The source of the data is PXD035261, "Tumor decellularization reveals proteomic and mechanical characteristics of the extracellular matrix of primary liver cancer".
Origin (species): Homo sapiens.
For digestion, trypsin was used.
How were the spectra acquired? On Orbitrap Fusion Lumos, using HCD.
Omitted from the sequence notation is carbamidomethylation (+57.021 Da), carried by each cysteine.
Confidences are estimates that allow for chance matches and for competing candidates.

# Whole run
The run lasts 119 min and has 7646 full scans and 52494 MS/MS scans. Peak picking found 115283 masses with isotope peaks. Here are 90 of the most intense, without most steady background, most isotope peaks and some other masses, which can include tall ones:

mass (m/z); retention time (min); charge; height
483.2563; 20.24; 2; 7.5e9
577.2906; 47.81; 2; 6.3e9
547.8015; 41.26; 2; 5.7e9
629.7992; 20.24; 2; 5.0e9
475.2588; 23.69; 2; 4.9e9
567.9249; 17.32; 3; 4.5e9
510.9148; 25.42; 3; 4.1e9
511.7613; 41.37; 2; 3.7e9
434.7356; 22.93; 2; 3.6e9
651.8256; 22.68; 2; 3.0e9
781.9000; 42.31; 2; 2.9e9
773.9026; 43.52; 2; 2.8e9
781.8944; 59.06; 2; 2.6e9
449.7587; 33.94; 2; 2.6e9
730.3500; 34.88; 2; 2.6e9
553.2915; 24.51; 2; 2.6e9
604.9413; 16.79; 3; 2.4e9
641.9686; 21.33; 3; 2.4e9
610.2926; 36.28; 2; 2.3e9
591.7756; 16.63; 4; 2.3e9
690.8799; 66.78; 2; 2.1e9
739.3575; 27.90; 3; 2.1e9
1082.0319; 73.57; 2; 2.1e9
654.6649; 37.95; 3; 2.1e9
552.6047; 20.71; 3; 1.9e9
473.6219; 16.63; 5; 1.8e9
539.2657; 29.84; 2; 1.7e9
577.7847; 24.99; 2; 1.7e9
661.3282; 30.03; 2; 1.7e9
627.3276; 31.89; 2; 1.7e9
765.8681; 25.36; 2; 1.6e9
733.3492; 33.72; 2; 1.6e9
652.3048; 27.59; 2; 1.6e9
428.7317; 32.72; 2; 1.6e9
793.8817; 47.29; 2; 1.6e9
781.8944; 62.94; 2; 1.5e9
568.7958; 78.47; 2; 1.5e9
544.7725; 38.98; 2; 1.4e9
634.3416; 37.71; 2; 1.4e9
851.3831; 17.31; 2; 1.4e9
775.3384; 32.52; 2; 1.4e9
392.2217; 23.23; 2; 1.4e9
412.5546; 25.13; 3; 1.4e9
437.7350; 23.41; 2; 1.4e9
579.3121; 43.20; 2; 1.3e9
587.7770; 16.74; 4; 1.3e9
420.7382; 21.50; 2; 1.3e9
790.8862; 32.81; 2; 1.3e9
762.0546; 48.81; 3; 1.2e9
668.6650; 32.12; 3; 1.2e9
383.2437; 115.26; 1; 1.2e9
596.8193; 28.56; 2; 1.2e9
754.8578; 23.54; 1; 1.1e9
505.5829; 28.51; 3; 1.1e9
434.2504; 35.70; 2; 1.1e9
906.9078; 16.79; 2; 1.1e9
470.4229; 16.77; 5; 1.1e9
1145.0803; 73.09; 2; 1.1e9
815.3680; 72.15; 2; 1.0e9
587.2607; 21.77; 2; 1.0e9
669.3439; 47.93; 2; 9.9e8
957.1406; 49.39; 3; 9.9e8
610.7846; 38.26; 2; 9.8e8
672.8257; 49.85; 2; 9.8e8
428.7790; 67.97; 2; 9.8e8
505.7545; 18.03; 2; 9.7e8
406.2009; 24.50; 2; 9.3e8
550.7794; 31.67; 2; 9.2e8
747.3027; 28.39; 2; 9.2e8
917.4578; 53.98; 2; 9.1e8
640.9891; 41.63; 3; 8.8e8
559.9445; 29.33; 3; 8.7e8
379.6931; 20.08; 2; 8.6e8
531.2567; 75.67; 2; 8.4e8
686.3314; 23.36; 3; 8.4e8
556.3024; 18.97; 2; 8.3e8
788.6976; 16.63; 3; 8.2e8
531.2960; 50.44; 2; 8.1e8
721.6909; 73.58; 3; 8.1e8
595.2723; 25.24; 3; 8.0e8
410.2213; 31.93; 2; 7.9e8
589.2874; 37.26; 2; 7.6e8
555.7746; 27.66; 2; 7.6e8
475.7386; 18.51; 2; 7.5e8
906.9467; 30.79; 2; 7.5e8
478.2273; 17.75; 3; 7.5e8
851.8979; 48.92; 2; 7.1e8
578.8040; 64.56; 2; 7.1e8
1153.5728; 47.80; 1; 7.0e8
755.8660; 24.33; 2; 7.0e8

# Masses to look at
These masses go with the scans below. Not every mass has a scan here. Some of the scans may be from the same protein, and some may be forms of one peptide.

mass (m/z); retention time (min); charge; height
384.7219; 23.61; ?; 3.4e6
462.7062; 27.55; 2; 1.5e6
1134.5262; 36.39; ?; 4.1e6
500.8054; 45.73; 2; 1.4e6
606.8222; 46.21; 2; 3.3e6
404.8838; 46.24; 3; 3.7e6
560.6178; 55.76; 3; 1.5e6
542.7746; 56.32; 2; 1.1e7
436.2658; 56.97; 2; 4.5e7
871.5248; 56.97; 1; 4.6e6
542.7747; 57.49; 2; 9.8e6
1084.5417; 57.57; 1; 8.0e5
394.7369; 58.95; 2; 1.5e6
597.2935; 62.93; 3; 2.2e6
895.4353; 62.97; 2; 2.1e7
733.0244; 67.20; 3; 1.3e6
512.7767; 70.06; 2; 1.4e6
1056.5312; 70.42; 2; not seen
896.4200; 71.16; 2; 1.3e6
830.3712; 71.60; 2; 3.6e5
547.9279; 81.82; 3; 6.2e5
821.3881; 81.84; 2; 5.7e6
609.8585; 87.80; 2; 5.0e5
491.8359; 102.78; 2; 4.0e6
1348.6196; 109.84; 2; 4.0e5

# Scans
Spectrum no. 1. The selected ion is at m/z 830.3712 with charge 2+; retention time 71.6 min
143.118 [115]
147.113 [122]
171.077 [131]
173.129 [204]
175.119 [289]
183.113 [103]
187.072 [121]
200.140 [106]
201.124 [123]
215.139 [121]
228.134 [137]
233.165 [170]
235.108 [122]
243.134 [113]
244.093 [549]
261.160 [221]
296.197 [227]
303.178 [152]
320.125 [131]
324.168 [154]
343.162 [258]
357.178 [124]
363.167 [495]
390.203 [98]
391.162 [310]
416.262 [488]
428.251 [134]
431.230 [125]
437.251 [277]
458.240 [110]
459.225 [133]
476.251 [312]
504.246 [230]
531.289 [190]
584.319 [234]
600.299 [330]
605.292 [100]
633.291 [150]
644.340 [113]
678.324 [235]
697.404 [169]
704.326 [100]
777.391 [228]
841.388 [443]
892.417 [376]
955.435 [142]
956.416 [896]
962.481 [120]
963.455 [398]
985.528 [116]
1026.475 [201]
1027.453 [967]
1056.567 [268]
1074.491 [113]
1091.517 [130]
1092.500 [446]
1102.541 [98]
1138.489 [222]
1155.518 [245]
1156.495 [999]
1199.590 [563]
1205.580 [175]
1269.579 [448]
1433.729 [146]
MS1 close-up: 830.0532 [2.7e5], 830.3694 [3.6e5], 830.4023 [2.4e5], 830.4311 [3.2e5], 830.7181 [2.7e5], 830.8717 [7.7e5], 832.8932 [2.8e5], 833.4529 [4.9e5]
ID: AGDFLEAN[+0.9840]YM[+15.9949]N[+0.9840]LQR [98%]
From: Complement C3 (C3, P01024)
Interpreted peaks:
143.118 [115] unknown
147.113 [122] unknown
171.077 [131] unknown
173.129 [204] unknown
175.119 [289] y(1)
183.113 [103] unknown
187.072 [121] int(AN[+0.9840])
200.140 [106] unknown
201.124 [123] unknown
215.139 [121] int(LE-CO)
228.134 [137] unknown
233.165 [170] int(FL-CO)
235.108 [122] unknown
243.134 [113] int(LE)
244.093 [549] b(3)
261.160 [221] int(FL)
296.197 [227] unknown
303.178 [152] y(2)
320.125 [131] int(GDF)
324.168 [154] unknown
343.162 [258] unknown
357.178 [124] int(N[+0.9840]LQ)
363.167 [495] a(4)
390.203 [98] int(FLE)
391.162 [310] b(4)
416.262 [488] y(3)
428.251 [134] unknown
431.230 [125] unknown
437.251 [277] unknown
458.240 [110] unknown
459.225 [133] unknown
476.251 [312] a(5)
504.246 [230] b(5)
531.289 [190] y(4)
584.319 [234] unknown
600.299 [330] unknown
605.292 [100] a(6)
633.291 [150] b(6)
644.340 [113] unknown
678.324 [235] y(5)
697.404 [169] unknown
704.326 [100] b(7)
777.391 [228] y(6)-CH4SO
841.388 [443] y(6)
892.417 [376] y(7)-CH4SO
955.435 [142] unknown
956.416 [896] y(7)
962.481 [120] unknown
963.455 [398] y(8)-CH4SO
985.528 [116] unknown
1026.475 [201] unknown
1027.453 [967] y(8)
1056.567 [268] unknown
1074.491 [113] unknown
1091.517 [130] unknown
1092.500 [446] y(9)-CH4SO
1102.541 [98] unknown
1138.489 [222] y(9)-H2O
1155.518 [245] unknown
1156.495 [999] y(9)
1199.590 [563] unknown
1205.580 [175] y(10)-CH4SO
1269.579 [448] y(10)
1433.729 [146] unknown

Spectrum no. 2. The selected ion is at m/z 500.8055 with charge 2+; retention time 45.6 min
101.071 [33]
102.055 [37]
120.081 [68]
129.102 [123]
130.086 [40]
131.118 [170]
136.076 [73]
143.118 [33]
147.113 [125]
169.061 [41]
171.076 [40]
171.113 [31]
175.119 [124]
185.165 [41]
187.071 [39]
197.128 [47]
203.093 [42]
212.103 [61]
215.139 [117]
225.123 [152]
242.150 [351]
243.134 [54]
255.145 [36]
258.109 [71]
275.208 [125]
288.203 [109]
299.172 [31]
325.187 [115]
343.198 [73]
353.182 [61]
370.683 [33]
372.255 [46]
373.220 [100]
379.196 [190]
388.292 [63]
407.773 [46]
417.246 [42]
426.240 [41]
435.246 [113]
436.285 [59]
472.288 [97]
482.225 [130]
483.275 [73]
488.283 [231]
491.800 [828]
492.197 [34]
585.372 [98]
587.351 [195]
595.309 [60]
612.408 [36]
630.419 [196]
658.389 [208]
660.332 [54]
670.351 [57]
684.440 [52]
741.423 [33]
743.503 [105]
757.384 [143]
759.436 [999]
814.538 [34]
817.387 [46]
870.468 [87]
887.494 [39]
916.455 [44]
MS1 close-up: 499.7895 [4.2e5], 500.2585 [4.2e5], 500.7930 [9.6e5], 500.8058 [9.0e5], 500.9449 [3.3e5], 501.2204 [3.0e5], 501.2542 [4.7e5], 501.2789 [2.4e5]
ID: Q[+0.9840]GALELIKK [99%]
From: Complement C3 (C3, P01024)
Interpreted peaks:
101.071 [33] unknown
102.055 [37] a(1)
120.081 [68] unknown
129.102 [123] y(1)-H2O
130.086 [40] y(1)-NH3
131.118 [170] unknown
136.076 [73] unknown
143.118 [33] unknown
147.113 [125] y(1)
169.061 [41] b(2)-H2O
171.076 [40] unknown
171.113 [31] unknown
175.119 [124] unknown
185.165 [41] unknown
187.071 [39] b(2)
197.128 [47] unknown
203.093 [42] unknown
212.103 [61] unknown
215.139 [117] unknown
225.123 [152] unknown
242.150 [351] int(GAL)
243.134 [54] unknown
255.145 [36] unknown
258.109 [71] b(3)
275.208 [125] y(2)
288.203 [109] unknown
299.172 [31] unknown
325.187 [115] unknown
343.198 [73] unknown
353.182 [61] b(4)-H2O
370.683 [33] unknown
372.255 [46] y(6)(2+)
373.220 [100] unknown
379.196 [190] unknown
388.292 [63] y(3)
407.773 [46] y(7)(2+)
417.246 [42] unknown
426.240 [41] unknown
435.246 [113] unknown
436.285 [59] y(8)(2+)
472.288 [97] unknown
482.225 [130] b(5)-H2O
483.275 [73] unknown
488.283 [231] unknown
491.800 [828] precursor-H2O(2+)
492.197 [34] unknown
585.372 [98] unknown
587.351 [195] unknown
595.309 [60] b(6)-H2O
612.408 [36] y(5)-H2O
630.419 [196] y(5)
658.389 [208] unknown
660.332 [54] unknown
670.351 [57] unknown
684.440 [52] unknown
741.423 [33] unknown
743.503 [105] y(6)
757.384 [143] unknown
759.436 [999] unknown
814.538 [34] y(7)
817.387 [46] unknown
870.468 [87] unknown
887.494 [39] unknown
916.455 [44] unknown

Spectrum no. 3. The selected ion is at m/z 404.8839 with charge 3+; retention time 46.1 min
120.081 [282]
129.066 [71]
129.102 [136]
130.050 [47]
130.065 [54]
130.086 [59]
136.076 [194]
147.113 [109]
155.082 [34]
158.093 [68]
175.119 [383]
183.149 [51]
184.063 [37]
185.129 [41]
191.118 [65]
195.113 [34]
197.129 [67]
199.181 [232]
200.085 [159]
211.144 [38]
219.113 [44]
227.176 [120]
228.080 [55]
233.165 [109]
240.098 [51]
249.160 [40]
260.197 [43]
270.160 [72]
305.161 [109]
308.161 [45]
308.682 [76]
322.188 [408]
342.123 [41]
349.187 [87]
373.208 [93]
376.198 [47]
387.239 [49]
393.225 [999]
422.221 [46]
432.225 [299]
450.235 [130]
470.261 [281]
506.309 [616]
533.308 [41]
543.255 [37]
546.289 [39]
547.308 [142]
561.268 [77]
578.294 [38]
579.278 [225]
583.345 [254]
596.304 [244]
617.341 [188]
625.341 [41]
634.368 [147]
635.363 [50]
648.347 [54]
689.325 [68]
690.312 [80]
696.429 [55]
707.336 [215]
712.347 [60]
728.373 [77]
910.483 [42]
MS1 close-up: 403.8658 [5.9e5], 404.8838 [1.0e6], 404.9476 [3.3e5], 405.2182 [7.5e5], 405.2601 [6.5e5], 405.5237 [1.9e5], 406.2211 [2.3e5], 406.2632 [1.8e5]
ID: KGYTQ[+0.9840]QLAFR [98%]
From: Complement C3 (C3, P01024)
Interpreted peaks:
120.081 [282] imm(F)
129.066 [71] unknown
129.102 [136] unknown
130.050 [47] unknown
130.065 [54] unknown
130.086 [59] unknown
136.076 [194] imm(Y)
147.113 [109] unknown
155.082 [34] unknown
158.093 [68] y(1)-NH3
175.119 [383] y(1)
183.149 [51] unknown
184.063 [37] unknown
185.129 [41] int(LA)
191.118 [65] int(AF-CO)
195.113 [34] unknown
197.129 [67] unknown
199.181 [232] unknown
200.085 [159] unknown
211.144 [38] unknown
219.113 [44] int(AF)
227.176 [120] unknown
228.080 [55] unknown
233.165 [109] unknown
240.098 [51] unknown
249.160 [40] unknown
260.197 [43] unknown
270.160 [72] unknown
305.161 [109] y(2)-NH3
308.161 [45] unknown
308.682 [76] unknown
322.188 [408] y(2)
342.123 [41] unknown
349.187 [87] b(3)
373.208 [93] unknown
376.198 [47] y(3)-NH3
387.239 [49] unknown
393.225 [999] y(3)
422.221 [46] unknown
432.225 [299] b(4)-H2O
450.235 [130] b(4)
470.261 [281] unknown
506.309 [616] y(4)
533.308 [41] unknown
543.255 [37] unknown
546.289 [39] unknown
547.308 [142] unknown
561.268 [77] b(5)-H2O
578.294 [38] unknown
579.278 [225] b(5)
583.345 [254] unknown
596.304 [244] unknown
617.341 [188] y(5)-NH3
625.341 [41] unknown
634.368 [147] y(5)
635.363 [50] unknown
648.347 [54] unknown
689.325 [68] b(6)-H2O
690.312 [80] b(6)-NH3
696.429 [55] unknown
707.336 [215] b(6)
712.347 [60] unknown
728.373 [77] unknown
910.483 [42] unknown

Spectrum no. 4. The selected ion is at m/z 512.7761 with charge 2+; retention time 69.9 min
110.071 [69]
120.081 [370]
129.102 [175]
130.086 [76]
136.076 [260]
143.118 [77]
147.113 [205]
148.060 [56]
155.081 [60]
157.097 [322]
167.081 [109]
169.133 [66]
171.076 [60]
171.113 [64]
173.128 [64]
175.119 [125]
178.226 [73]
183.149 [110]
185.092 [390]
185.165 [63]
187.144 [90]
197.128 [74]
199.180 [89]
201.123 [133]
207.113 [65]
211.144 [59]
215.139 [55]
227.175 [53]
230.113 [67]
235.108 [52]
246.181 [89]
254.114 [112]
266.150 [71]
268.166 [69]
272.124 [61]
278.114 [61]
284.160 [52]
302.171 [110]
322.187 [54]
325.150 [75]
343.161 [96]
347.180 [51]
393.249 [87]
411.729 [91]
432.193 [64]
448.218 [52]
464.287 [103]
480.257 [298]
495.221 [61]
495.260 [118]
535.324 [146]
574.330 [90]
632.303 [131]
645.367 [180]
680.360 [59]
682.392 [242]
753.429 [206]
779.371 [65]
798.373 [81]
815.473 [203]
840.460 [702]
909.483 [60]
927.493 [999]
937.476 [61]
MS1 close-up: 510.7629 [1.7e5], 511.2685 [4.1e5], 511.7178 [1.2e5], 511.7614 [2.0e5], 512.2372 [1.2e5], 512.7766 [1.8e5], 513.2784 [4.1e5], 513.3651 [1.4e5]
ID: PSSAFAAFVK [99%]
From: Complement C3 (C3, P01024)
Interpreted peaks:
110.071 [69] unknown
120.081 [370] imm(F)
129.102 [175] y(1)-H2O
130.086 [76] y(1)-NH3
136.076 [260] unknown
143.118 [77] unknown
147.113 [205] y(1)
148.060 [56] unknown
155.081 [60] unknown
157.097 [322] a(2)
167.081 [109] b(2)-H2O
169.133 [66] unknown
171.076 [60] unknown
171.113 [64] unknown
173.128 [64] unknown
175.119 [125] unknown
178.226 [73] unknown
183.149 [110] unknown
185.092 [390] b(2)
185.165 [63] unknown
187.144 [90] unknown
197.128 [74] unknown
199.180 [89] unknown
201.123 [133] unknown
207.113 [65] unknown
211.144 [59] unknown
215.139 [55] unknown
227.175 [53] unknown
230.113 [67] unknown
235.108 [52] unknown
246.181 [89] y(2)
254.114 [112] b(3)-H2O
266.150 [71] unknown
268.166 [69] y(5)(2+)
272.124 [61] b(3)
278.114 [61] unknown
284.160 [52] unknown
302.171 [110] unknown
322.187 [54] unknown
325.150 [75] b(4)-H2O
343.161 [96] b(4)
347.180 [51] unknown
393.249 [87] y(3)
411.729 [91] y(8)-H2O(2+)
432.193 [64] unknown
448.218 [52] unknown
464.287 [103] y(4)
480.257 [298] unknown
495.221 [61] unknown
495.260 [118] unknown
535.324 [146] y(5)
574.330 [90] unknown
632.303 [131] b(7)
645.367 [180] unknown
680.360 [59] unknown
682.392 [242] y(6)
753.429 [206] y(7)
779.371 [65] b(8)
798.373 [81] unknown
815.473 [203] unknown
840.460 [702] y(8)
909.483 [60] y(9)-H2O
927.493 [999] y(9)
937.476 [61] unknown

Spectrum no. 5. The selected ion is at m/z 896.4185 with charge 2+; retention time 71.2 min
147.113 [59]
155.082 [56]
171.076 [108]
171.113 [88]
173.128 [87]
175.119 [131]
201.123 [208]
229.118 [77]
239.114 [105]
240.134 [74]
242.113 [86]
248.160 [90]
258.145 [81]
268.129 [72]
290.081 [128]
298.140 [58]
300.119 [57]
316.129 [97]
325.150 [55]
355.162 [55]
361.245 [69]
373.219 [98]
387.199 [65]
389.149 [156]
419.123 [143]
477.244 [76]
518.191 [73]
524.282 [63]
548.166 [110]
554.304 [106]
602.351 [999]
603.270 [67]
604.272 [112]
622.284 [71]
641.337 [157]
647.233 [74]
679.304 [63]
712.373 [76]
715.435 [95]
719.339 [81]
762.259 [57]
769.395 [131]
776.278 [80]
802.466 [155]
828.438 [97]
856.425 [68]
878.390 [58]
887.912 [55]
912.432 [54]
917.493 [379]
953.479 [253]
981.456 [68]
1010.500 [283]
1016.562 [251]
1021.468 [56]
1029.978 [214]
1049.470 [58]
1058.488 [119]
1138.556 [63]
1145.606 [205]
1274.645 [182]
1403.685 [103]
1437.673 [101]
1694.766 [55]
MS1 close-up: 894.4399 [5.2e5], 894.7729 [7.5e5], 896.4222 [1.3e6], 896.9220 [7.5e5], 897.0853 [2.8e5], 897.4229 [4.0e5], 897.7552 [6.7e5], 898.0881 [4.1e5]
ID: DICEEQ[+0.9840]VN[+0.9840]SLPGSITK [99%]
From: Complement C3 (C3, P01024)
Interpreted peaks:
147.113 [59] y(1)
155.082 [56] int(PG)
171.076 [108] unknown
171.113 [88] unknown
173.128 [87] unknown
175.119 [131] unknown
201.123 [208] a(2)
229.118 [77] b(2)
239.114 [105] unknown
240.134 [74] int(GSI-H2O)
242.113 [86] int(PGS)
248.160 [90] y(2)
258.145 [81] int(GSI)
268.129 [72] unknown
290.081 [128] int(CE)
298.140 [58] unknown
300.119 [57] unknown
316.129 [97] unknown
325.150 [55] unknown
355.162 [55] unknown
361.245 [69] y(3)
373.219 [98] unknown
387.199 [65] unknown
389.149 [156] b(3)
419.123 [143] int(CEE)
477.244 [76] unknown
518.191 [73] b(4)
524.282 [63] unknown
548.166 [110] int(CEEQ[+0.9840])
554.304 [106] unknown
602.351 [999] y(6)
603.270 [67] unknown
604.272 [112] unknown
622.284 [71] unknown
641.337 [157] unknown
647.233 [74] b(5)
679.304 [63] unknown
712.373 [76] unknown
715.435 [95] y(7)
719.339 [81] unknown
762.259 [57] unknown
769.395 [131] unknown
776.278 [80] b(6)
802.466 [155] y(8)
828.438 [97] unknown
856.425 [68] unknown
878.390 [58] unknown
887.912 [55] precursor-NH3(2+)
912.432 [54] unknown
917.493 [379] y(9)
953.479 [253] unknown
981.456 [68] unknown
1010.500 [283] unknown
1016.562 [251] y(10)
1021.468 [56] unknown
1029.978 [214] unknown
1049.470 [58] unknown
1058.488 [119] unknown
1138.556 [63] unknown
1145.606 [205] y(11)
1274.645 [182] y(12)
1403.685 [103] y(13)
1437.673 [101] unknown
1694.766 [55] unknown

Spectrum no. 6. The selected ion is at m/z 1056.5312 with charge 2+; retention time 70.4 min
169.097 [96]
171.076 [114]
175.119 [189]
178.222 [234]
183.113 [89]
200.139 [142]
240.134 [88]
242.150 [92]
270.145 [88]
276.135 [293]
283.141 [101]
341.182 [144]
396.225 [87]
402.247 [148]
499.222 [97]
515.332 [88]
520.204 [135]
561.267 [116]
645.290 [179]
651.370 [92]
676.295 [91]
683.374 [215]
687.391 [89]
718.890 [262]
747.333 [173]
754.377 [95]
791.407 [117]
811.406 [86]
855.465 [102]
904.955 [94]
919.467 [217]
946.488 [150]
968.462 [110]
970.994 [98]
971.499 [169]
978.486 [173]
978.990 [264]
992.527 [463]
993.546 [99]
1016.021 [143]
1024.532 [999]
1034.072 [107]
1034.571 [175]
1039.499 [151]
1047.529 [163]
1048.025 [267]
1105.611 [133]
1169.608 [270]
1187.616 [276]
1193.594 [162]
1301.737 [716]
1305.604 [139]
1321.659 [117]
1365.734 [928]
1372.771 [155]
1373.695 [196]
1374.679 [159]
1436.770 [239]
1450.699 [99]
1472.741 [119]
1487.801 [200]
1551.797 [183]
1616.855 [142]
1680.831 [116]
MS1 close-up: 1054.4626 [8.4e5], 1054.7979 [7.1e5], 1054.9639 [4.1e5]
ID: GVFQEDAPVIHQEM[+15.9949]IGGLR [99%]
From: Complement C3 (C3, P01024)
Interpreted peaks:
169.097 [96] unknown
171.076 [114] unknown
175.119 [189] y(1)
178.222 [234] unknown
183.113 [89] unknown
200.139 [142] unknown
240.134 [88] unknown
242.150 [92] unknown
270.145 [88] unknown
276.135 [293] unknown
283.141 [101] unknown
341.182 [144] unknown
396.225 [87] unknown
402.247 [148] y(4)
499.222 [97] unknown
515.332 [88] y(5)
520.204 [135] int(FQED)
561.267 [116] b(5)
645.290 [179] unknown
651.370 [92] y(12)-CH4SO(2+)
676.295 [91] b(6)
683.374 [215] y(12)(2+)
687.391 [89] unknown
718.890 [262] y(13)(2+)
747.333 [173] b(7)
754.377 [95] unknown
791.407 [117] y(7)
811.406 [86] unknown
855.465 [102] y(8)-CH4SO
904.955 [94] y(16)(2+)
919.467 [217] y(8)
946.488 [150] y(17)-CH4SO(2+)
968.462 [110] unknown
970.994 [98] unknown
971.499 [169] unknown
978.486 [173] y(17)(2+)
978.990 [264] y(17)(2+)+i
992.527 [463] y(9)-CH4SO
993.546 [99] unknown
1016.021 [143] unknown
1024.532 [999] precursor-CH4SO(2+)
1034.072 [107] unknown
1034.571 [175] unknown
1039.499 [151] unknown
1047.529 [163] precursor-H2O(2+)
1048.025 [267] precursor-NH3(2+)
1105.611 [133] y(10)-CH4SO
1169.608 [270] y(10)
1187.616 [276] unknown
1193.594 [162] b(11)
1301.737 [716] y(12)-CH4SO
1305.604 [139] unknown
1321.659 [117] b(12)
1365.734 [928] y(12)
1372.771 [155] y(13)-CH4SO
1373.695 [196] unknown
1374.679 [159] unknown
1436.770 [239] y(13)
1450.699 [99] b(13)
1472.741 [119] unknown
1487.801 [200] y(14)-CH4SO
1551.797 [183] y(14)
1616.855 [142] unknown
1680.831 [116] y(15)

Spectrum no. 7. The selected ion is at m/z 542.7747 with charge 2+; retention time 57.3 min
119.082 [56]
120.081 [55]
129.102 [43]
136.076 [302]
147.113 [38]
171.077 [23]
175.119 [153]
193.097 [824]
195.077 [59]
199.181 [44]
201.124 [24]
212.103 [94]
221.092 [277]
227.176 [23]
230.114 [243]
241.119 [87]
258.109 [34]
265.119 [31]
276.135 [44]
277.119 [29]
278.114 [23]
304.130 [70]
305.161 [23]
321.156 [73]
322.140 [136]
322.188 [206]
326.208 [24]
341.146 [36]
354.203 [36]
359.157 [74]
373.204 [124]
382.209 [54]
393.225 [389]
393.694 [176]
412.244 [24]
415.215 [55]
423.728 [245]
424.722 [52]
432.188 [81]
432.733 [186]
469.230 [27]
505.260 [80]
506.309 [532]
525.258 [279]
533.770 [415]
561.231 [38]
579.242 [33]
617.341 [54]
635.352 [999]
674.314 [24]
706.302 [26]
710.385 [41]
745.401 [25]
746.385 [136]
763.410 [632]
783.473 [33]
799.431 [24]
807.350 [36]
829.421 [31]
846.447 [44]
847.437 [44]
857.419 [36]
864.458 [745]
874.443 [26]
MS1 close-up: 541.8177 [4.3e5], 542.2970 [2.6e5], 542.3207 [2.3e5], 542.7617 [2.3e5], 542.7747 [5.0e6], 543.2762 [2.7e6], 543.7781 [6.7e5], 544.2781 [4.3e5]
Compared with scan 3, this peptide measures about 128.10 Da lighter. Recurring here: scan 3's y(1), y(2), y(3) and y(4). Moved by the same mass: that scan's b(3) to 221.092 (b(2) here), b(4) to 322.140 (b(3) here), b(6) to 579.242 (b(5) here).
ID: GYTQQ[+0.9840]LAFR [99%]
From: Complement C3 (C3, P01024)
Interpreted peaks:
119.082 [56] unknown
120.081 [55] imm(F)
129.102 [43] unknown
136.076 [302] imm(Y)
147.113 [38] unknown
171.077 [23] unknown
175.119 [153] y(1)
193.097 [824] a(2)
195.077 [59] unknown
199.181 [44] unknown
201.124 [24] unknown
212.103 [94] int(TQ-H2O)
221.092 [277] b(2)
227.176 [23] unknown
230.114 [243] int(TQ)
241.119 [87] unknown
258.109 [34] int(QQ[+0.9840])
265.119 [31] int(YT)
276.135 [44] unknown
277.119 [29] unknown
278.114 [23] unknown
304.130 [70] b(3)-H2O
305.161 [23] y(2)-NH3
321.156 [73] unknown
322.140 [136] b(3)
322.188 [206] y(2)
326.208 [24] unknown
341.146 [36] int(TQQ[+0.9840]-H2O)
354.203 [36] unknown
359.157 [74] int(TQQ[+0.9840])
373.204 [124] unknown
382.209 [54] y(6)(2+)
393.225 [389] y(3)
393.694 [176] unknown
412.244 [24] unknown
415.215 [55] unknown
423.728 [245] y(7)-H2O(2+)
424.722 [52] unknown
432.188 [81] b(4)-H2O
432.733 [186] y(7)(2+)
469.230 [27] unknown
505.260 [80] y(8)-H2O(2+)
506.309 [532] y(4)
525.258 [279] unknown
533.770 [415] precursor-H2O(2+)
561.231 [38] b(5)-H2O
579.242 [33] b(5)
617.341 [54] unknown
635.352 [999] y(5)
674.314 [24] b(6)-H2O
706.302 [26] unknown
710.385 [41] unknown
745.401 [25] unknown
746.385 [136] y(6)-NH3
763.410 [632] y(6)
783.473 [33] unknown
799.431 [24] unknown
807.350 [36] unknown
829.421 [31] unknown
846.447 [44] y(7)-H2O
847.437 [44] y(7)-NH3
857.419 [36] unknown
864.458 [745] y(7)
874.443 [26] unknown

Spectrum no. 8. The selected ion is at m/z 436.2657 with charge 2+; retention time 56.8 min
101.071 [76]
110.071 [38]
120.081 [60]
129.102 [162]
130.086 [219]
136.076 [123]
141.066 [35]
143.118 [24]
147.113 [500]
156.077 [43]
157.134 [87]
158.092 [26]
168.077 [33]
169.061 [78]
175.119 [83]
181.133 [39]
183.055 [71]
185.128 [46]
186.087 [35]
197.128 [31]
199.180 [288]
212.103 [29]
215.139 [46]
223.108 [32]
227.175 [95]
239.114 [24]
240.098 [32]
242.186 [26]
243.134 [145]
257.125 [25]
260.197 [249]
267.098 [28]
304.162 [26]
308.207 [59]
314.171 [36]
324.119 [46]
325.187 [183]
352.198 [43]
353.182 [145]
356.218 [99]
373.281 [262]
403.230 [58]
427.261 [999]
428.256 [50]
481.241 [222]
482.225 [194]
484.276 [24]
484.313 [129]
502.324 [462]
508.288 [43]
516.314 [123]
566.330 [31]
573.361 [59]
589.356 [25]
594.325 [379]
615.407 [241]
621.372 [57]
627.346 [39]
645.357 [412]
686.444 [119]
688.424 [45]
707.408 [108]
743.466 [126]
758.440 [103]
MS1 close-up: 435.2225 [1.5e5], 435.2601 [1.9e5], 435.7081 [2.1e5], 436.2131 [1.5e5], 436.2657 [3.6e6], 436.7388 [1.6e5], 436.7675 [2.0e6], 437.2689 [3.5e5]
ID: QGALELIK [99%]
From: Complement C3 (C3, P01024)
Interpreted peaks:
101.071 [76] a(1)
110.071 [38] unknown
120.081 [60] unknown
129.102 [162] y(1)-H2O
130.086 [219] y(1)-NH3
136.076 [123] unknown
141.066 [35] unknown
143.118 [24] unknown
147.113 [500] y(1)
156.077 [43] unknown
157.134 [87] int(AL-CO)
158.092 [26] a(2)
168.077 [33] b(2)-H2O
169.061 [78] b(2)-NH3
175.119 [83] unknown
181.133 [39] unknown
183.055 [71] unknown
185.128 [46] int(AL)
186.087 [35] b(2)
197.128 [31] unknown
199.180 [288] int(LI-CO)
212.103 [29] unknown
215.139 [46] int(LE-CO)
223.108 [32] unknown
227.175 [95] int(LI)
239.114 [24] b(3)-H2O
240.098 [32] b(3)-NH3
242.186 [26] y(2)-H2O
243.134 [145] int(LE)
257.125 [25] b(3)
260.197 [249] y(2)
267.098 [28] unknown
304.162 [26] unknown
308.207 [59] y(5)(2+)
314.171 [36] int(ALE)
324.119 [46] unknown
325.187 [183] unknown
352.198 [43] b(4)-H2O
353.182 [145] b(4)-NH3
356.218 [99] int(LEL)
373.281 [262] y(3)
403.230 [58] unknown
427.261 [999] precursor-H2O(2+)
428.256 [50] unknown
481.241 [222] b(5)-H2O
482.225 [194] b(5)-NH3
484.276 [24] unknown
484.313 [129] y(4)-H2O
502.324 [462] y(4)
508.288 [43] unknown
516.314 [123] unknown
566.330 [31] unknown
573.361 [59] unknown
589.356 [25] unknown
594.325 [379] b(6)-H2O
615.407 [241] y(5)
621.372 [57] unknown
627.346 [39] unknown
645.357 [412] unknown
686.444 [119] y(6)
688.424 [45] unknown
707.408 [108] b(7)-H2O
743.466 [126] y(7)
758.440 [103] unknown

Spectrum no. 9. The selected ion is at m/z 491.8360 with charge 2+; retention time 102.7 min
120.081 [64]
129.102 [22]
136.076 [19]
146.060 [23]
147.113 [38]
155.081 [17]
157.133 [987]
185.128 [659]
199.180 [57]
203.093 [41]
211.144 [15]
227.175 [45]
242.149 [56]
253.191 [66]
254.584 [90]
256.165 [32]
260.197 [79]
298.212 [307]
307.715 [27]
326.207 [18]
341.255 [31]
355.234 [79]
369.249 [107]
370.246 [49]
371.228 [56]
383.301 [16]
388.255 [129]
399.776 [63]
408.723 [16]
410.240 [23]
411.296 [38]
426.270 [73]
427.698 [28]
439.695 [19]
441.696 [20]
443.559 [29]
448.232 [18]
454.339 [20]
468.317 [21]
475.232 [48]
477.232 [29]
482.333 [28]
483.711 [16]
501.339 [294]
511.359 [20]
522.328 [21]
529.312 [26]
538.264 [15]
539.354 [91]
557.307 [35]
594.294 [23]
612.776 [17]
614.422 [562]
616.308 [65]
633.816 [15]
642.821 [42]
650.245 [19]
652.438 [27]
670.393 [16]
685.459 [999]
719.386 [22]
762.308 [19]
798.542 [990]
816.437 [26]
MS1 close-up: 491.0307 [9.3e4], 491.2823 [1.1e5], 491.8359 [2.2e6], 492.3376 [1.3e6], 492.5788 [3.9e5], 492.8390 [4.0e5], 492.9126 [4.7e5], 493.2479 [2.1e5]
ID: ALLALLQLK [99%]
From: Complement C3 (C3, P01024)
Interpreted peaks:
120.081 [64] unknown
129.102 [22] y(1)-H2O
136.076 [19] unknown
146.060 [23] unknown
147.113 [38] y(1)
155.081 [17] unknown
157.133 [987] a(2)
185.128 [659] b(2)
199.180 [57] int(LL-CO)
203.093 [41] unknown
211.144 [15] unknown
227.175 [45] int(LL)
242.149 [56] int(LQ)
253.191 [66] unknown
254.584 [90] unknown
256.165 [32] unknown
260.197 [79] y(2)
298.212 [307] b(3)
307.715 [27] y(5)(2+)
326.207 [18] unknown
341.255 [31] a(4)
355.234 [79] int(LLQ)
369.249 [107] b(4)
370.246 [49] y(3)-H2O
371.228 [56] y(3)-NH3
383.301 [16] unknown
388.255 [129] y(3)
399.776 [63] y(7)(2+)
408.723 [16] unknown
410.240 [23] unknown
411.296 [38] int(LLAL)
426.270 [73] int(ALLQ)
427.698 [28] unknown
439.695 [19] unknown
441.696 [20] unknown
443.559 [29] unknown
448.232 [18] unknown
454.339 [20] a(5)
468.317 [21] int(LLQL)
475.232 [48] unknown
477.232 [29] unknown
482.333 [28] b(5)
483.711 [16] unknown
501.339 [294] y(4)
511.359 [20] unknown
522.328 [21] unknown
529.312 [26] unknown
538.264 [15] unknown
539.354 [91] unknown
557.307 [35] unknown
594.294 [23] unknown
612.776 [17] unknown
614.422 [562] y(5)
616.308 [65] unknown
633.816 [15] unknown
642.821 [42] unknown
650.245 [19] unknown
652.438 [27] unknown
670.393 [16] unknown
685.459 [999] y(6)
719.386 [22] unknown
762.308 [19] unknown
798.542 [990] y(7)
816.437 [26] unknown

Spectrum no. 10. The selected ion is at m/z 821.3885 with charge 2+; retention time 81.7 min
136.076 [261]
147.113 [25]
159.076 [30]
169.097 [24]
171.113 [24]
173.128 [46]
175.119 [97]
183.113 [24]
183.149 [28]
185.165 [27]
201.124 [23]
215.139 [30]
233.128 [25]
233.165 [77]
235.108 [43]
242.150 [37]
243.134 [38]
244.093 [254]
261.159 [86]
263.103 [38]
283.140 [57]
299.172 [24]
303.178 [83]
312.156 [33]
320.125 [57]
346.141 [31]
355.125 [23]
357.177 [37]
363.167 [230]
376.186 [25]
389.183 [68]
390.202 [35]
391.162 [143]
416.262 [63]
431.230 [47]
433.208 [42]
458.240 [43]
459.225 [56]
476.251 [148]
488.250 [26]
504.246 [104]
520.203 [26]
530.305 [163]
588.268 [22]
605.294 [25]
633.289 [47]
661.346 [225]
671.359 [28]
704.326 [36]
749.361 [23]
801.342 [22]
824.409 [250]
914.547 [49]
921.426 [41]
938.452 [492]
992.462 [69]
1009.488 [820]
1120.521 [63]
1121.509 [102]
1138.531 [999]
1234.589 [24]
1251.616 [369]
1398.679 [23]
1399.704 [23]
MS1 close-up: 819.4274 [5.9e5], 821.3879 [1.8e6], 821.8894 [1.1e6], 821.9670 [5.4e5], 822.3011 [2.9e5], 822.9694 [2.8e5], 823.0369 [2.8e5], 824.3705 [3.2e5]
Relative to scan 1, the neutral mass is about 17.97 Da lighter. The peaks in common include scan 1's b(3), b(4), b(5), b(6), b(7), y(1), y(2) and y(3). Moved by the same mass: scan 1's y(7) to 938.452, y(8) to 1009.488, y(9) to 1138.531, y(10) to 1251.616.
ID: AGDFLEANYMNLQR [99%]
From: Complement C3 (C3, P01024)
Interpreted peaks:
136.076 [261] imm(Y)
147.113 [25] unknown
159.076 [30] unknown
169.097 [24] unknown
171.113 [24] unknown
173.128 [46] unknown
175.119 [97] y(1)
183.113 [24] unknown
183.149 [28] unknown
185.165 [27] unknown
201.124 [23] unknown
215.139 [30] int(LE-CO)
233.128 [25] unknown
233.165 [77] int(FL-CO)
235.108 [43] int(DF-CO)
242.150 [37] int(LQ)
243.134 [38] int(LE)
244.093 [254] b(3)
261.159 [86] int(FL)
263.103 [38] int(DF)
283.140 [57] unknown
299.172 [24] unknown
303.178 [83] y(2)
312.156 [33] unknown
320.125 [57] int(GDF)
346.141 [31] unknown
355.125 [23] unknown
357.177 [37] unknown
363.167 [230] a(4)
376.186 [25] int(DFL)
389.183 [68] unknown
390.202 [35] int(FLE)
391.162 [143] b(4)
416.262 [63] y(3)
431.230 [47] unknown
433.208 [42] int(GDFL)
458.240 [43] unknown
459.225 [56] unknown
476.251 [148] a(5)
488.250 [26] unknown
504.246 [104] b(5)
520.203 [26] unknown
530.305 [163] y(4)
588.268 [22] unknown
605.294 [25] a(6)
633.289 [47] b(6)
661.346 [225] y(5)
671.359 [28] unknown
704.326 [36] b(7)
749.361 [23] unknown
801.342 [22] b(8)-NH3
824.409 [250] y(6)
914.547 [49] unknown
921.426 [41] y(7)-NH3
938.452 [492] y(7)
992.462 [69] y(8)-NH3
1009.488 [820] y(8)
1120.521 [63] y(9)-H2O
1121.509 [102] y(9)-NH3
1138.531 [999] y(9)
1234.589 [24] y(10)-NH3
1251.616 [369] y(10)
1398.679 [23] y(11)
1399.704 [23] unknown

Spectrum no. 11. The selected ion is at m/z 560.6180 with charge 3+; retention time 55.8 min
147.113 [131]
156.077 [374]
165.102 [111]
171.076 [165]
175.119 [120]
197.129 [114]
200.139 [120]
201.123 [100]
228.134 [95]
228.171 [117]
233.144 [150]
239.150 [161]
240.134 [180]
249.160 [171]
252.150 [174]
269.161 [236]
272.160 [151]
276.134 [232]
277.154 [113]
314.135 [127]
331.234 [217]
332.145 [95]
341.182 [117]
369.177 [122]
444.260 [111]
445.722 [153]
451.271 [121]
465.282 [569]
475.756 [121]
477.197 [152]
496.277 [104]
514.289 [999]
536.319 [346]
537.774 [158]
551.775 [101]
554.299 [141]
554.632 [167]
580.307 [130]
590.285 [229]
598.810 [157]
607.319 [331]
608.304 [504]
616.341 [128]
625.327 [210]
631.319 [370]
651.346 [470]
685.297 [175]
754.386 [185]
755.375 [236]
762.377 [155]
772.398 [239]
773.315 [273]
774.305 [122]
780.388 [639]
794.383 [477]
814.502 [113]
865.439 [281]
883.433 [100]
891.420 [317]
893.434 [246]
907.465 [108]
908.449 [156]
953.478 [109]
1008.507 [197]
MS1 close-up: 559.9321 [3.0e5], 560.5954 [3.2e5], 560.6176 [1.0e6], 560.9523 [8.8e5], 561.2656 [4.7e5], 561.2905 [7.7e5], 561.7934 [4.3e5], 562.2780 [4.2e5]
ID: QKPDGVFQEDAPVIH [99%]
From: Complement C3 (C3, P01024)
Interpreted peaks:
147.113 [131] unknown
156.077 [374] y(1)
165.102 [111] unknown
171.076 [165] unknown
175.119 [120] unknown
197.129 [114] int(PV)
200.139 [120] unknown
201.123 [100] unknown
228.134 [95] unknown
228.171 [117] unknown
233.144 [150] y(4)(2+)
239.150 [161] b(2)-H2O
240.134 [180] b(2)-NH3
249.160 [171] unknown
252.150 [174] unknown
269.161 [236] y(2)
272.160 [151] unknown
276.134 [232] int(FQ)
277.154 [113] unknown
314.135 [127] unknown
331.234 [217] unknown
332.145 [95] unknown
341.182 [117] int(KPD)
369.177 [122] int(PDGV)
444.260 [111] unknown
445.722 [153] y(8)-H2O(2+)
451.271 [121] unknown
465.282 [569] y(4)
475.756 [121] unknown
477.197 [152] unknown
496.277 [104] unknown
514.289 [999] unknown
536.319 [346] y(5)
537.774 [158] unknown
551.775 [101] unknown
554.299 [141] unknown
554.632 [167] unknown
580.307 [130] unknown
590.285 [229] unknown
598.810 [157] unknown
607.319 [331] b(6)-H2O
608.304 [504] b(6)-NH3
616.341 [128] unknown
625.327 [210] b(6)
631.319 [370] unknown
651.346 [470] y(6)
685.297 [175] unknown
754.386 [185] b(7)-H2O
755.375 [236] b(7)-NH3
762.377 [155] y(7)-H2O
772.398 [239] b(7)
773.315 [273] unknown
774.305 [122] unknown
780.388 [639] y(7)
794.383 [477] unknown
814.502 [113] unknown
865.439 [281] unknown
883.433 [100] b(8)-NH3
891.420 [317] y(8)-NH3
893.434 [246] unknown
907.465 [108] unknown
908.449 [156] y(8)
953.478 [109] unknown
1008.507 [197] unknown

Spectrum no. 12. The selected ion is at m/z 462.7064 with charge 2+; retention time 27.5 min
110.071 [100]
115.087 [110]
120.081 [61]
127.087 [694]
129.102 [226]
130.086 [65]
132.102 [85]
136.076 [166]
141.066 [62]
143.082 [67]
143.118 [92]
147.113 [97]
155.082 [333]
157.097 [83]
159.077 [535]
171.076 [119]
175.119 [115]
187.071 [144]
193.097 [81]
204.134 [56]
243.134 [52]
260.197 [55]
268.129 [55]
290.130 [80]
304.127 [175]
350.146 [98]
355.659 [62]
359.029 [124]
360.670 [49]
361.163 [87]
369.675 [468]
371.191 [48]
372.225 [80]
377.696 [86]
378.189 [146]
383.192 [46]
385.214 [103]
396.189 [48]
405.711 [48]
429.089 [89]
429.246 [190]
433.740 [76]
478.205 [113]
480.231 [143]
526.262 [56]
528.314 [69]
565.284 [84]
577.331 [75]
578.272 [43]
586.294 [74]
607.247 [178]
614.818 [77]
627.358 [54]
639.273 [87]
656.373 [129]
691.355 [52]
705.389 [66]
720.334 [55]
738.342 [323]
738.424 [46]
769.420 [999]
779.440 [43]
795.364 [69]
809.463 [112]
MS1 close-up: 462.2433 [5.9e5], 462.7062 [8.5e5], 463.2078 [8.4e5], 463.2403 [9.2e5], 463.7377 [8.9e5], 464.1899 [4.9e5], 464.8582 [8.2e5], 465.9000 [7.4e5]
ID: unidentified

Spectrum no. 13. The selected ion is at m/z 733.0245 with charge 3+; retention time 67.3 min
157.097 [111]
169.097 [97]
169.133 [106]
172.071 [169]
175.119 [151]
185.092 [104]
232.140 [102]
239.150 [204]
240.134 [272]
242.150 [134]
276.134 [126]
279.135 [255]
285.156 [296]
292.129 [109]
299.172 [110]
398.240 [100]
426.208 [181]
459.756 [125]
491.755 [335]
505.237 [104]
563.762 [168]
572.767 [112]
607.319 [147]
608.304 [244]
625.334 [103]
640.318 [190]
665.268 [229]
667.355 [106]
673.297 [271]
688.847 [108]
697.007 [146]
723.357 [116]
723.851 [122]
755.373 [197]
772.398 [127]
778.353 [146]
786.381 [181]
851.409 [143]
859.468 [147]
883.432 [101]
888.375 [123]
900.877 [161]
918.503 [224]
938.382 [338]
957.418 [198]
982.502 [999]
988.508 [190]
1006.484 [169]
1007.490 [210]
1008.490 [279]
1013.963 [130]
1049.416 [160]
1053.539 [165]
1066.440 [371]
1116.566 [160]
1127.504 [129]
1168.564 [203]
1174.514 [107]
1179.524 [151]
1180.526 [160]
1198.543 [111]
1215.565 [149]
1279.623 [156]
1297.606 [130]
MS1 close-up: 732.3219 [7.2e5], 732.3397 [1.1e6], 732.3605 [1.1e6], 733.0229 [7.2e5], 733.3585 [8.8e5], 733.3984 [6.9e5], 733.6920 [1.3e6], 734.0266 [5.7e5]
Relative to scan 11, the neutral mass is about 517.22 Da heavier. Shared peaks include scan 11's b(6) and b(7). Shifted by that mass, divided by the ion's charge: scan 11's y(1) to 673.297 (y(5) here), y(2) to 786.381 (y(6) here), y(4) to 982.502 (y(8) here), y(4)(2+) to 491.755 (y(8)(2+) here), y(5) to 1053.539 (y(9) here).
ID: QKPDGVFQEDAPVIHQEM[+15.9949]I [98%]
From: Complement C3 (C3, P01024)
Interpreted peaks:
157.097 [111] int(GV)
169.097 [97] b(3)-NH3(2+)
169.133 [106] unknown
172.071 [169] unknown
175.119 [151] unknown
185.092 [104] unknown
232.140 [102] unknown
239.150 [204] b(2)-H2O
240.134 [272] b(2)-NH3
242.150 [134] unknown
276.134 [126] int(FQ)
279.135 [255] y(2)
285.156 [296] unknown
292.129 [109] unknown
299.172 [110] unknown
398.240 [100] unknown
426.208 [181] unknown
459.756 [125] y(8)-CH4SO(2+)
491.755 [335] y(8)(2+)
505.237 [104] unknown
563.762 [168] b(10)-H2O(2+)
572.767 [112] b(10)(2+)
607.319 [147] b(6)-H2O
608.304 [244] b(6)-NH3
625.334 [103] b(6)
640.318 [190] unknown
665.268 [229] unknown
667.355 [106] unknown
673.297 [271] y(5)
688.847 [108] unknown
697.007 [146] unknown
723.357 [116] unknown
723.851 [122] unknown
755.373 [197] b(7)-NH3
772.398 [127] b(7)
778.353 [146] y(13)-NH3(2+)
786.381 [181] y(6)
851.409 [143] unknown
859.468 [147] unknown
883.432 [101] b(8)-NH3
888.375 [123] unknown
900.877 [161] unknown
918.503 [224] y(8)-CH4SO
938.382 [338] unknown
957.418 [198] unknown
982.502 [999] y(8)
988.508 [190] unknown
1006.484 [169] unknown
1007.490 [210] unknown
1008.490 [279] unknown
1013.963 [130] unknown
1049.416 [160] unknown
1053.539 [165] y(9)
1066.440 [371] unknown
1116.566 [160] unknown
1127.504 [129] b(10)-NH3
1168.564 [203] y(10)
1174.514 [107] unknown
1179.524 [151] unknown
1180.526 [160] unknown
1198.543 [111] b(11)-NH3
1215.565 [149] b(11)
1279.623 [156] unknown
1297.606 [130] y(11)

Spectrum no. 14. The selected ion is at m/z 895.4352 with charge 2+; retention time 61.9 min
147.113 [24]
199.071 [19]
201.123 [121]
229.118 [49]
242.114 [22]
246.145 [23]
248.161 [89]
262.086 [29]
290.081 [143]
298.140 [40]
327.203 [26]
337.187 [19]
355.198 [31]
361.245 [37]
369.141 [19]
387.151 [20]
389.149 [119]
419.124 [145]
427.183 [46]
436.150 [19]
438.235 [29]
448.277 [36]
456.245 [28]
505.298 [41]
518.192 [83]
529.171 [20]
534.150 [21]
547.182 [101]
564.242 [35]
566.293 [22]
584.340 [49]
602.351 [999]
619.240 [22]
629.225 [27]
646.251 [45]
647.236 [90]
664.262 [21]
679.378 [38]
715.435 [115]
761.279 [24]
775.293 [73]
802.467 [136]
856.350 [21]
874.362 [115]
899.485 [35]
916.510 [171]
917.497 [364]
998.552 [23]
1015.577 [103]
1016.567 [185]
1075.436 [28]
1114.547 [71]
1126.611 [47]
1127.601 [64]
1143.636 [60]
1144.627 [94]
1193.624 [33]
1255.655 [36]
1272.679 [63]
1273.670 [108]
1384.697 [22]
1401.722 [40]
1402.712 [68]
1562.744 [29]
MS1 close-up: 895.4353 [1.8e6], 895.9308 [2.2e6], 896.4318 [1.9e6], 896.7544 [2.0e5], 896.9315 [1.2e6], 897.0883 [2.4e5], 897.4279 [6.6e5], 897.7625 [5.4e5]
Compared with scan 5, this peptide measures about 1.97 Da lighter. The peaks in common include that scan's b(4), b(5), y(1), y(2), y(3), y(6), y(7) and y(8). Shifted by that mass: scan 5's y(11) to 1143.636, y(12) to 1272.679, y(13) to 1401.722.
ID: DICEEQVNSLPGSITK [99%]
From: Complement C3 (C3, P01024)
Interpreted peaks:
147.113 [24] y(1)
199.071 [19] unknown
201.123 [121] a(2)
229.118 [49] b(2)
242.114 [22] int(PGS)
246.145 [23] unknown
248.161 [89] y(2)
262.086 [29] int(CE-CO)
290.081 [143] int(CE)
298.140 [40] unknown
327.203 [26] unknown
337.187 [19] unknown
355.198 [31] int(SLPG)
361.245 [37] y(3)
369.141 [19] int(EEQ-H2O)
387.151 [20] int(EEQ)
389.149 [119] b(3)
419.124 [145] int(CEE)
427.183 [46] unknown
436.150 [19] unknown
438.235 [29] unknown
448.277 [36] y(4)
456.245 [28] int(PGSIT)
505.298 [41] y(5)
518.192 [83] b(4)
529.171 [20] unknown
534.150 [21] unknown
547.182 [101] int(CEEQ)
564.242 [35] unknown
566.293 [22] unknown
584.340 [49] y(6)-H2O
602.351 [999] y(6)
619.240 [22] a(5)
629.225 [27] b(5)-H2O
646.251 [45] unknown
647.236 [90] b(5)
664.262 [21] unknown
679.378 [38] unknown
715.435 [115] y(7)
761.279 [24] unknown
775.293 [73] b(6)
802.467 [136] y(8)
856.350 [21] b(7)-H2O
874.362 [115] b(7)
899.485 [35] y(9)-NH3
916.510 [171] y(9)
917.497 [364] unknown
998.552 [23] y(10)-NH3
1015.577 [103] y(10)
1016.567 [185] unknown
1075.436 [28] b(9)
1114.547 [71] unknown
1126.611 [47] y(11)-NH3
1127.601 [64] unknown
1143.636 [60] y(11)
1144.627 [94] unknown
1193.624 [33] unknown
1255.655 [36] y(12)-NH3
1272.679 [63] y(12)
1273.670 [108] unknown
1384.697 [22] y(13)-NH3
1401.722 [40] y(13)
1402.712 [68] unknown
1562.744 [29] unknown

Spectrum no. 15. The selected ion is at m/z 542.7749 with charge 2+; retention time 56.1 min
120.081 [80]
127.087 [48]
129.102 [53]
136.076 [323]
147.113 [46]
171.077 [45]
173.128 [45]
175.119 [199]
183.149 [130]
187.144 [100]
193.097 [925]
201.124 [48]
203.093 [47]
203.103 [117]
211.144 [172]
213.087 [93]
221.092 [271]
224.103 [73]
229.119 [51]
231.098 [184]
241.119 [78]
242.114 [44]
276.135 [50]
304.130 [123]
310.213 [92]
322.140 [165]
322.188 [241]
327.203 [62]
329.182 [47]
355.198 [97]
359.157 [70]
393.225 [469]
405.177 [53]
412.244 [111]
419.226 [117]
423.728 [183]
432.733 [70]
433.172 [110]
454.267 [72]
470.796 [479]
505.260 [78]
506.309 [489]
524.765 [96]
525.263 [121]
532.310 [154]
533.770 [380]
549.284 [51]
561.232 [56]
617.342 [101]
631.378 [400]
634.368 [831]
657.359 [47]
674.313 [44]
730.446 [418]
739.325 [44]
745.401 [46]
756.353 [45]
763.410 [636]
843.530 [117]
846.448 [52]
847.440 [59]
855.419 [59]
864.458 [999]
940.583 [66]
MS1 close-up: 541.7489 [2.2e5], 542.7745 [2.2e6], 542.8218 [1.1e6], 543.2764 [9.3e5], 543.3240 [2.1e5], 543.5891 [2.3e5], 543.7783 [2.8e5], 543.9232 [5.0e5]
Same precursor as scan 7. A modification may sit on another residue here, which would move the fragments between the two sites. Recurring here: that scan's b(3), y(1), y(2), y(3), y(4), y(6), y(7) and y(7)(2+).
ID: GYTQ[+0.9840]QLAFR [99%]
From: Complement C3 (C3, P01024)
Interpreted peaks:
120.081 [80] imm(F)
127.087 [48] unknown
129.102 [53] unknown
136.076 [323] imm(Y)
147.113 [46] unknown
171.077 [45] unknown
173.128 [45] unknown
175.119 [199] y(1)
183.149 [130] unknown
187.144 [100] unknown
193.097 [925] a(2)
201.124 [48] unknown
203.093 [47] unknown
203.103 [117] int(TQ[+0.9840]-CO)
211.144 [172] unknown
213.087 [93] int(TQ[+0.9840]-H2O)
221.092 [271] b(2)
224.103 [73] unknown
229.119 [51] unknown
231.098 [184] int(TQ[+0.9840])
241.119 [78] unknown
242.114 [44] unknown
276.135 [50] unknown
304.130 [123] b(3)-H2O
310.213 [92] unknown
322.140 [165] b(3)
322.188 [241] y(2)
327.203 [62] unknown
329.182 [47] unknown
355.198 [97] unknown
359.157 [70] int(TQ[+0.9840]Q)
393.225 [469] y(3)
405.177 [53] unknown
412.244 [111] unknown
419.226 [117] unknown
423.728 [183] y(7)-H2O(2+)
432.733 [70] y(7)(2+)
433.172 [110] b(4)-H2O
454.267 [72] unknown
470.796 [479] unknown
505.260 [78] y(8)-H2O(2+)
506.309 [489] y(4)
524.765 [96] unknown
525.263 [121] unknown
532.310 [154] unknown
533.770 [380] precursor-H2O(2+)
549.284 [51] unknown
561.232 [56] b(5)-H2O
617.342 [101] y(5)-NH3
631.378 [400] unknown
634.368 [831] y(5)
657.359 [47] unknown
674.313 [44] b(6)-H2O
730.446 [418] unknown
739.325 [44] unknown
745.401 [46] unknown
756.353 [45] unknown
763.410 [636] y(6)
843.530 [117] unknown
846.448 [52] y(7)-H2O
847.440 [59] y(7)-NH3
855.419 [59] unknown
864.458 [999] y(7)
940.583 [66] unknown

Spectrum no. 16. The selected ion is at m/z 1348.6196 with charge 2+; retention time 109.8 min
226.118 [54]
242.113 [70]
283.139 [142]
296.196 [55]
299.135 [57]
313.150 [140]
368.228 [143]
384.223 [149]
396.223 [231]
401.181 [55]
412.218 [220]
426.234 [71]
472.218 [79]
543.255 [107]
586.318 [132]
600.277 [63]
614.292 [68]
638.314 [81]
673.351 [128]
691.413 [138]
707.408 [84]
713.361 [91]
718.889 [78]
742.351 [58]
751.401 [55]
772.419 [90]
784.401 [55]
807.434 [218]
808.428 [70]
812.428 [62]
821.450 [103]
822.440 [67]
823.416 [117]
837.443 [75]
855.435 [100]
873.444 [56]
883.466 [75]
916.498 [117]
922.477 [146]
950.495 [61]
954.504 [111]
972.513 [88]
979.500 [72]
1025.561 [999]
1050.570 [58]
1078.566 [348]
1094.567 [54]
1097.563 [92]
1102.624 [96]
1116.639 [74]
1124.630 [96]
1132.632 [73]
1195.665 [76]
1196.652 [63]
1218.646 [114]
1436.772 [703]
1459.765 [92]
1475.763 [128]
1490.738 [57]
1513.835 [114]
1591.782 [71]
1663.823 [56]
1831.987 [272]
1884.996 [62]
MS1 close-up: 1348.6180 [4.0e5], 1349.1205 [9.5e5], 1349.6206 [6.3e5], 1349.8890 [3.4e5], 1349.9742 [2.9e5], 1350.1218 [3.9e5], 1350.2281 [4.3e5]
ID: YYGGGYGSTQATFM[+15.9949]VFQALAQYQ[+0.9840]K [45%]; or YYGGGYGSTQATFM[+15.9949]VFQALAQ[+0.9840]YQK [40%]
Too few site-determining ions to place the modification firmly.
From: Complement C3 (C3, P01024)
Interpreted peaks for the leading candidate:
226.118 [54] unknown
242.113 [70] unknown
283.139 [142] unknown
296.196 [55] unknown
299.135 [57] unknown
313.150 [140] unknown
368.228 [143] unknown
384.223 [149] unknown
396.223 [231] unknown
401.181 [55] unknown
412.218 [220] unknown
426.234 [71] unknown
472.218 [79] unknown
543.255 [107] unknown
586.318 [132] unknown
600.277 [63] unknown
614.292 [68] unknown
638.314 [81] y(5)
673.351 [128] unknown
691.413 [138] unknown
707.408 [84] unknown
713.361 [91] unknown
718.889 [78] unknown
742.351 [58] unknown
751.401 [55] y(6)
772.419 [90] unknown
784.401 [55] unknown
807.434 [218] unknown
808.428 [70] unknown
812.428 [62] unknown
821.450 [103] unknown
822.440 [67] y(7)
823.416 [117] unknown
837.443 [75] unknown
855.435 [100] unknown
873.444 [56] unknown
883.466 [75] unknown
916.498 [117] unknown
922.477 [146] unknown
950.495 [61] y(8)
954.504 [111] unknown
972.513 [88] unknown
979.500 [72] unknown
1025.561 [999] unknown
1050.570 [58] unknown
1078.566 [348] unknown
1094.567 [54] unknown
1097.563 [92] y(9)
1102.624 [96] unknown
1116.639 [74] unknown
1124.630 [96] unknown
1132.632 [73] unknown
1195.665 [76] unknown
1196.652 [63] unknown
1218.646 [114] unknown
1436.772 [703] unknown
1459.765 [92] unknown
1475.763 [128] unknown
1490.738 [57] y(12)
1513.835 [114] unknown
1591.782 [71] y(13)
1663.823 [56] unknown
1831.987 [272] unknown
1884.996 [62] unknown

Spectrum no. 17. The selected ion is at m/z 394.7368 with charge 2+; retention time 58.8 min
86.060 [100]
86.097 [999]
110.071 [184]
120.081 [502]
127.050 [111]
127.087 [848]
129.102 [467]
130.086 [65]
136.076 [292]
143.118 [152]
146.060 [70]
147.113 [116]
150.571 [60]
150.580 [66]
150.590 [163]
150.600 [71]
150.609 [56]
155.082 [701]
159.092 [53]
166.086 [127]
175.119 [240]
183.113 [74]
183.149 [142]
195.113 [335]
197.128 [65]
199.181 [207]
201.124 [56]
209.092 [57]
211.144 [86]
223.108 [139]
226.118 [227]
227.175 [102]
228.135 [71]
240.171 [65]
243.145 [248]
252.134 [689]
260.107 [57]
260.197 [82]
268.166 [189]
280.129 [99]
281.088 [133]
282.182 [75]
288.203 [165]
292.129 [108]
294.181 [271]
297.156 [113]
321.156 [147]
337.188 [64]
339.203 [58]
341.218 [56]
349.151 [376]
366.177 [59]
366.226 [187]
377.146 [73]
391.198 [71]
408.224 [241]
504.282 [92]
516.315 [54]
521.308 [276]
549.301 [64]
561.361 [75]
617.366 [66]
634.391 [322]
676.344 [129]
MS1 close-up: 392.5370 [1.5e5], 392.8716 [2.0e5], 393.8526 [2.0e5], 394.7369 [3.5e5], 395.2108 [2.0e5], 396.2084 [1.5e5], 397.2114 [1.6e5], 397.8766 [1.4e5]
ID: GPLLNKF [99%]
From: Complement C3 (C3, P01024)
Interpreted peaks:
86.060 [100] unknown
86.097 [999] imm(L/I)
110.071 [184] unknown
120.081 [502] imm(F)
127.050 [111] unknown
127.087 [848] a(2)
129.102 [467] unknown
130.086 [65] unknown
136.076 [292] unknown
143.118 [152] unknown
146.060 [70] unknown
147.113 [116] unknown
150.571 [60] unknown
150.580 [66] unknown
150.590 [163] unknown
150.600 [71] unknown
150.609 [56] unknown
155.082 [701] b(2)
159.092 [53] unknown
166.086 [127] y(1)
175.119 [240] unknown
183.113 [74] unknown
183.149 [142] int(PL-CO)
195.113 [335] unknown
197.128 [65] unknown
199.181 [207] int(LL-CO)
201.124 [56] unknown
209.092 [57] unknown
211.144 [86] int(PL)
223.108 [139] unknown
226.118 [227] unknown
227.175 [102] int(LL)
228.135 [71] int(LN)
240.171 [65] a(3)
243.145 [248] int(NK)
252.134 [689] unknown
260.107 [57] unknown
260.197 [82] unknown
268.166 [189] b(3)
280.129 [99] unknown
281.088 [133] unknown
282.182 [75] unknown
288.203 [165] unknown
292.129 [108] unknown
294.181 [271] y(2)
297.156 [113] unknown
321.156 [147] unknown
337.188 [64] unknown
339.203 [58] unknown
341.218 [56] int(LLN)
349.151 [376] unknown
366.177 [59] unknown
366.226 [187] y(6)(2+)
377.146 [73] unknown
391.198 [71] y(3)-NH3
408.224 [241] y(3)
504.282 [92] y(4)-NH3
516.315 [54] unknown
521.308 [276] y(4)
549.301 [64] unknown
561.361 [75] unknown
617.366 [66] y(5)-NH3
634.391 [322] y(5)
676.344 [129] unknown

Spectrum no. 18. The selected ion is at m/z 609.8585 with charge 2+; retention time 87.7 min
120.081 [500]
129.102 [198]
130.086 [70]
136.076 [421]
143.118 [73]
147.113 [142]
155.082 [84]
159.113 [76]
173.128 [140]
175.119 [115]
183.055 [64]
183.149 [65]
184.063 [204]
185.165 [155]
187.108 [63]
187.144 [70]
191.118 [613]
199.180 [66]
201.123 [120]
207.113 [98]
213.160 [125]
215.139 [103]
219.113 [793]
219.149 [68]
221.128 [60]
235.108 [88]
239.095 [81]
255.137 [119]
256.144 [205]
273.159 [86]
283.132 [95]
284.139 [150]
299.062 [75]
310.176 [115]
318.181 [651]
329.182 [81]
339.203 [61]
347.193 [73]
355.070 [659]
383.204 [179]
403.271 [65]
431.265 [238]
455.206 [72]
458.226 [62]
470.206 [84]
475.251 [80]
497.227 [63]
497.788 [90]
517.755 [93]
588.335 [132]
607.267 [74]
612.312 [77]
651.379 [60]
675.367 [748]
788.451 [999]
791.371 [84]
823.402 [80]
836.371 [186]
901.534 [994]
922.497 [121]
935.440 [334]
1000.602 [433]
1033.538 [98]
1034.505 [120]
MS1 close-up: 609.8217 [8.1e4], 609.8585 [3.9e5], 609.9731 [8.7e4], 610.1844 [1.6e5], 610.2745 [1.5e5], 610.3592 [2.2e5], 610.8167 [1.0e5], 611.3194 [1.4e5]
ID: AFVLISLQEAK [99%]
From: Complement C3 (C3, P01024)
Interpreted peaks:
120.081 [500] imm(F)
129.102 [198] y(1)-H2O
130.086 [70] y(1)-NH3
136.076 [421] unknown
143.118 [73] unknown
147.113 [142] y(1)
155.082 [84] unknown
159.113 [76] unknown
173.128 [140] unknown
175.119 [115] unknown
183.055 [64] unknown
183.149 [65] unknown
184.063 [204] unknown
185.165 [155] int(VL-CO)
187.108 [63] unknown
187.144 [70] unknown
191.118 [613] a(2)
199.180 [66] unknown
201.123 [120] y(2)-NH3
207.113 [98] unknown
213.160 [125] int(VL)
215.139 [103] unknown
219.113 [793] b(2)
219.149 [68] unknown
221.128 [60] unknown
235.108 [88] unknown
239.095 [81] unknown
255.137 [119] unknown
256.144 [205] unknown
273.159 [86] unknown
283.132 [95] unknown
284.139 [150] unknown
299.062 [75] unknown
310.176 [115] unknown
318.181 [651] b(3)
329.182 [81] y(3)-H2O
339.203 [61] unknown
347.193 [73] y(3)
355.070 [659] unknown
383.204 [179] unknown
403.271 [65] a(4)
431.265 [238] b(4)
455.206 [72] unknown
458.226 [62] y(4)-NH3
470.206 [84] unknown
475.251 [80] y(4)
497.227 [63] unknown
497.788 [90] unknown
517.755 [93] unknown
588.335 [132] y(5)
607.267 [74] unknown
612.312 [77] unknown
651.379 [60] unknown
675.367 [748] y(6)
788.451 [999] y(7)
791.371 [84] unknown
823.402 [80] unknown
836.371 [186] unknown
901.534 [994] y(8)
922.497 [121] unknown
935.440 [334] unknown
1000.602 [433] y(9)
1033.538 [98] unknown
1034.505 [120] unknown

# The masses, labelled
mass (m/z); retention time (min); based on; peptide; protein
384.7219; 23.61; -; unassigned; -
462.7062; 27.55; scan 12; unassigned; -
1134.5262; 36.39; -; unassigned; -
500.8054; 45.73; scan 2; Q[+0.9840]GALELIKK; C3
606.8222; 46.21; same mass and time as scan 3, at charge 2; KGYTQ[+0.9840]QLAFR; C3
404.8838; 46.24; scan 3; KGYTQ[+0.9840]QLAFR; C3
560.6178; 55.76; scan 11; QKPDGVFQEDAPVIH; C3
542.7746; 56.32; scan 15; GYTQ[+0.9840]QLAFR; C3
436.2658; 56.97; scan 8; QGALELIK; C3
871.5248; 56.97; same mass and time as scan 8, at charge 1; QGALELIK; C3
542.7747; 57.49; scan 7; GYTQQ[+0.9840]LAFR; C3
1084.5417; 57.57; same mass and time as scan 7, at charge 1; GYTQQ[+0.9840]LAFR; C3
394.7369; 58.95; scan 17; GPLLNKF; C3
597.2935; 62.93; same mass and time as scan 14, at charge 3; DICEEQVNSLPGSITK; C3
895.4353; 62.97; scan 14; DICEEQVNSLPGSITK; C3
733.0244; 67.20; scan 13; QKPDGVFQEDAPVIHQEM[+15.9949]I; C3
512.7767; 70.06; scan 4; PSSAFAAFVK; C3
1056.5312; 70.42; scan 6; GVFQEDAPVIHQEM[+15.9949]IGGLR; C3
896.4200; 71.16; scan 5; DICEEQ[+0.9840]VN[+0.9840]SLPGSITK; C3
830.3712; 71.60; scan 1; AGDFLEAN[+0.9840]YM[+15.9949]N[+0.9840]LQR; C3
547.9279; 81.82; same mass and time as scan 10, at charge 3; AGDFLEANYMNLQR; C3
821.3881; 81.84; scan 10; AGDFLEANYMNLQR; C3
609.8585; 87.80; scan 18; AFVLISLQEAK; C3
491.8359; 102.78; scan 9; ALLALLQLK; C3
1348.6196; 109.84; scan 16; YYGGGYGSTQATFM[+15.9949]VFQALAQYQ[+0.9840]K (site uncertain); C3

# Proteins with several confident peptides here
- Scans 1, 2, 3, 4, 5, 6, 7, 8, 9, 10, 11, 13, 14, 15, 16, 17 and 18: 14 peptides of Complement C3 (C3, P01024). These scans cover residues 1043-1060, 1062-1071, 1112-1134, 1145-1185, 1204-1210, 1236-1244 and 1261-1284 of its 1663 residues.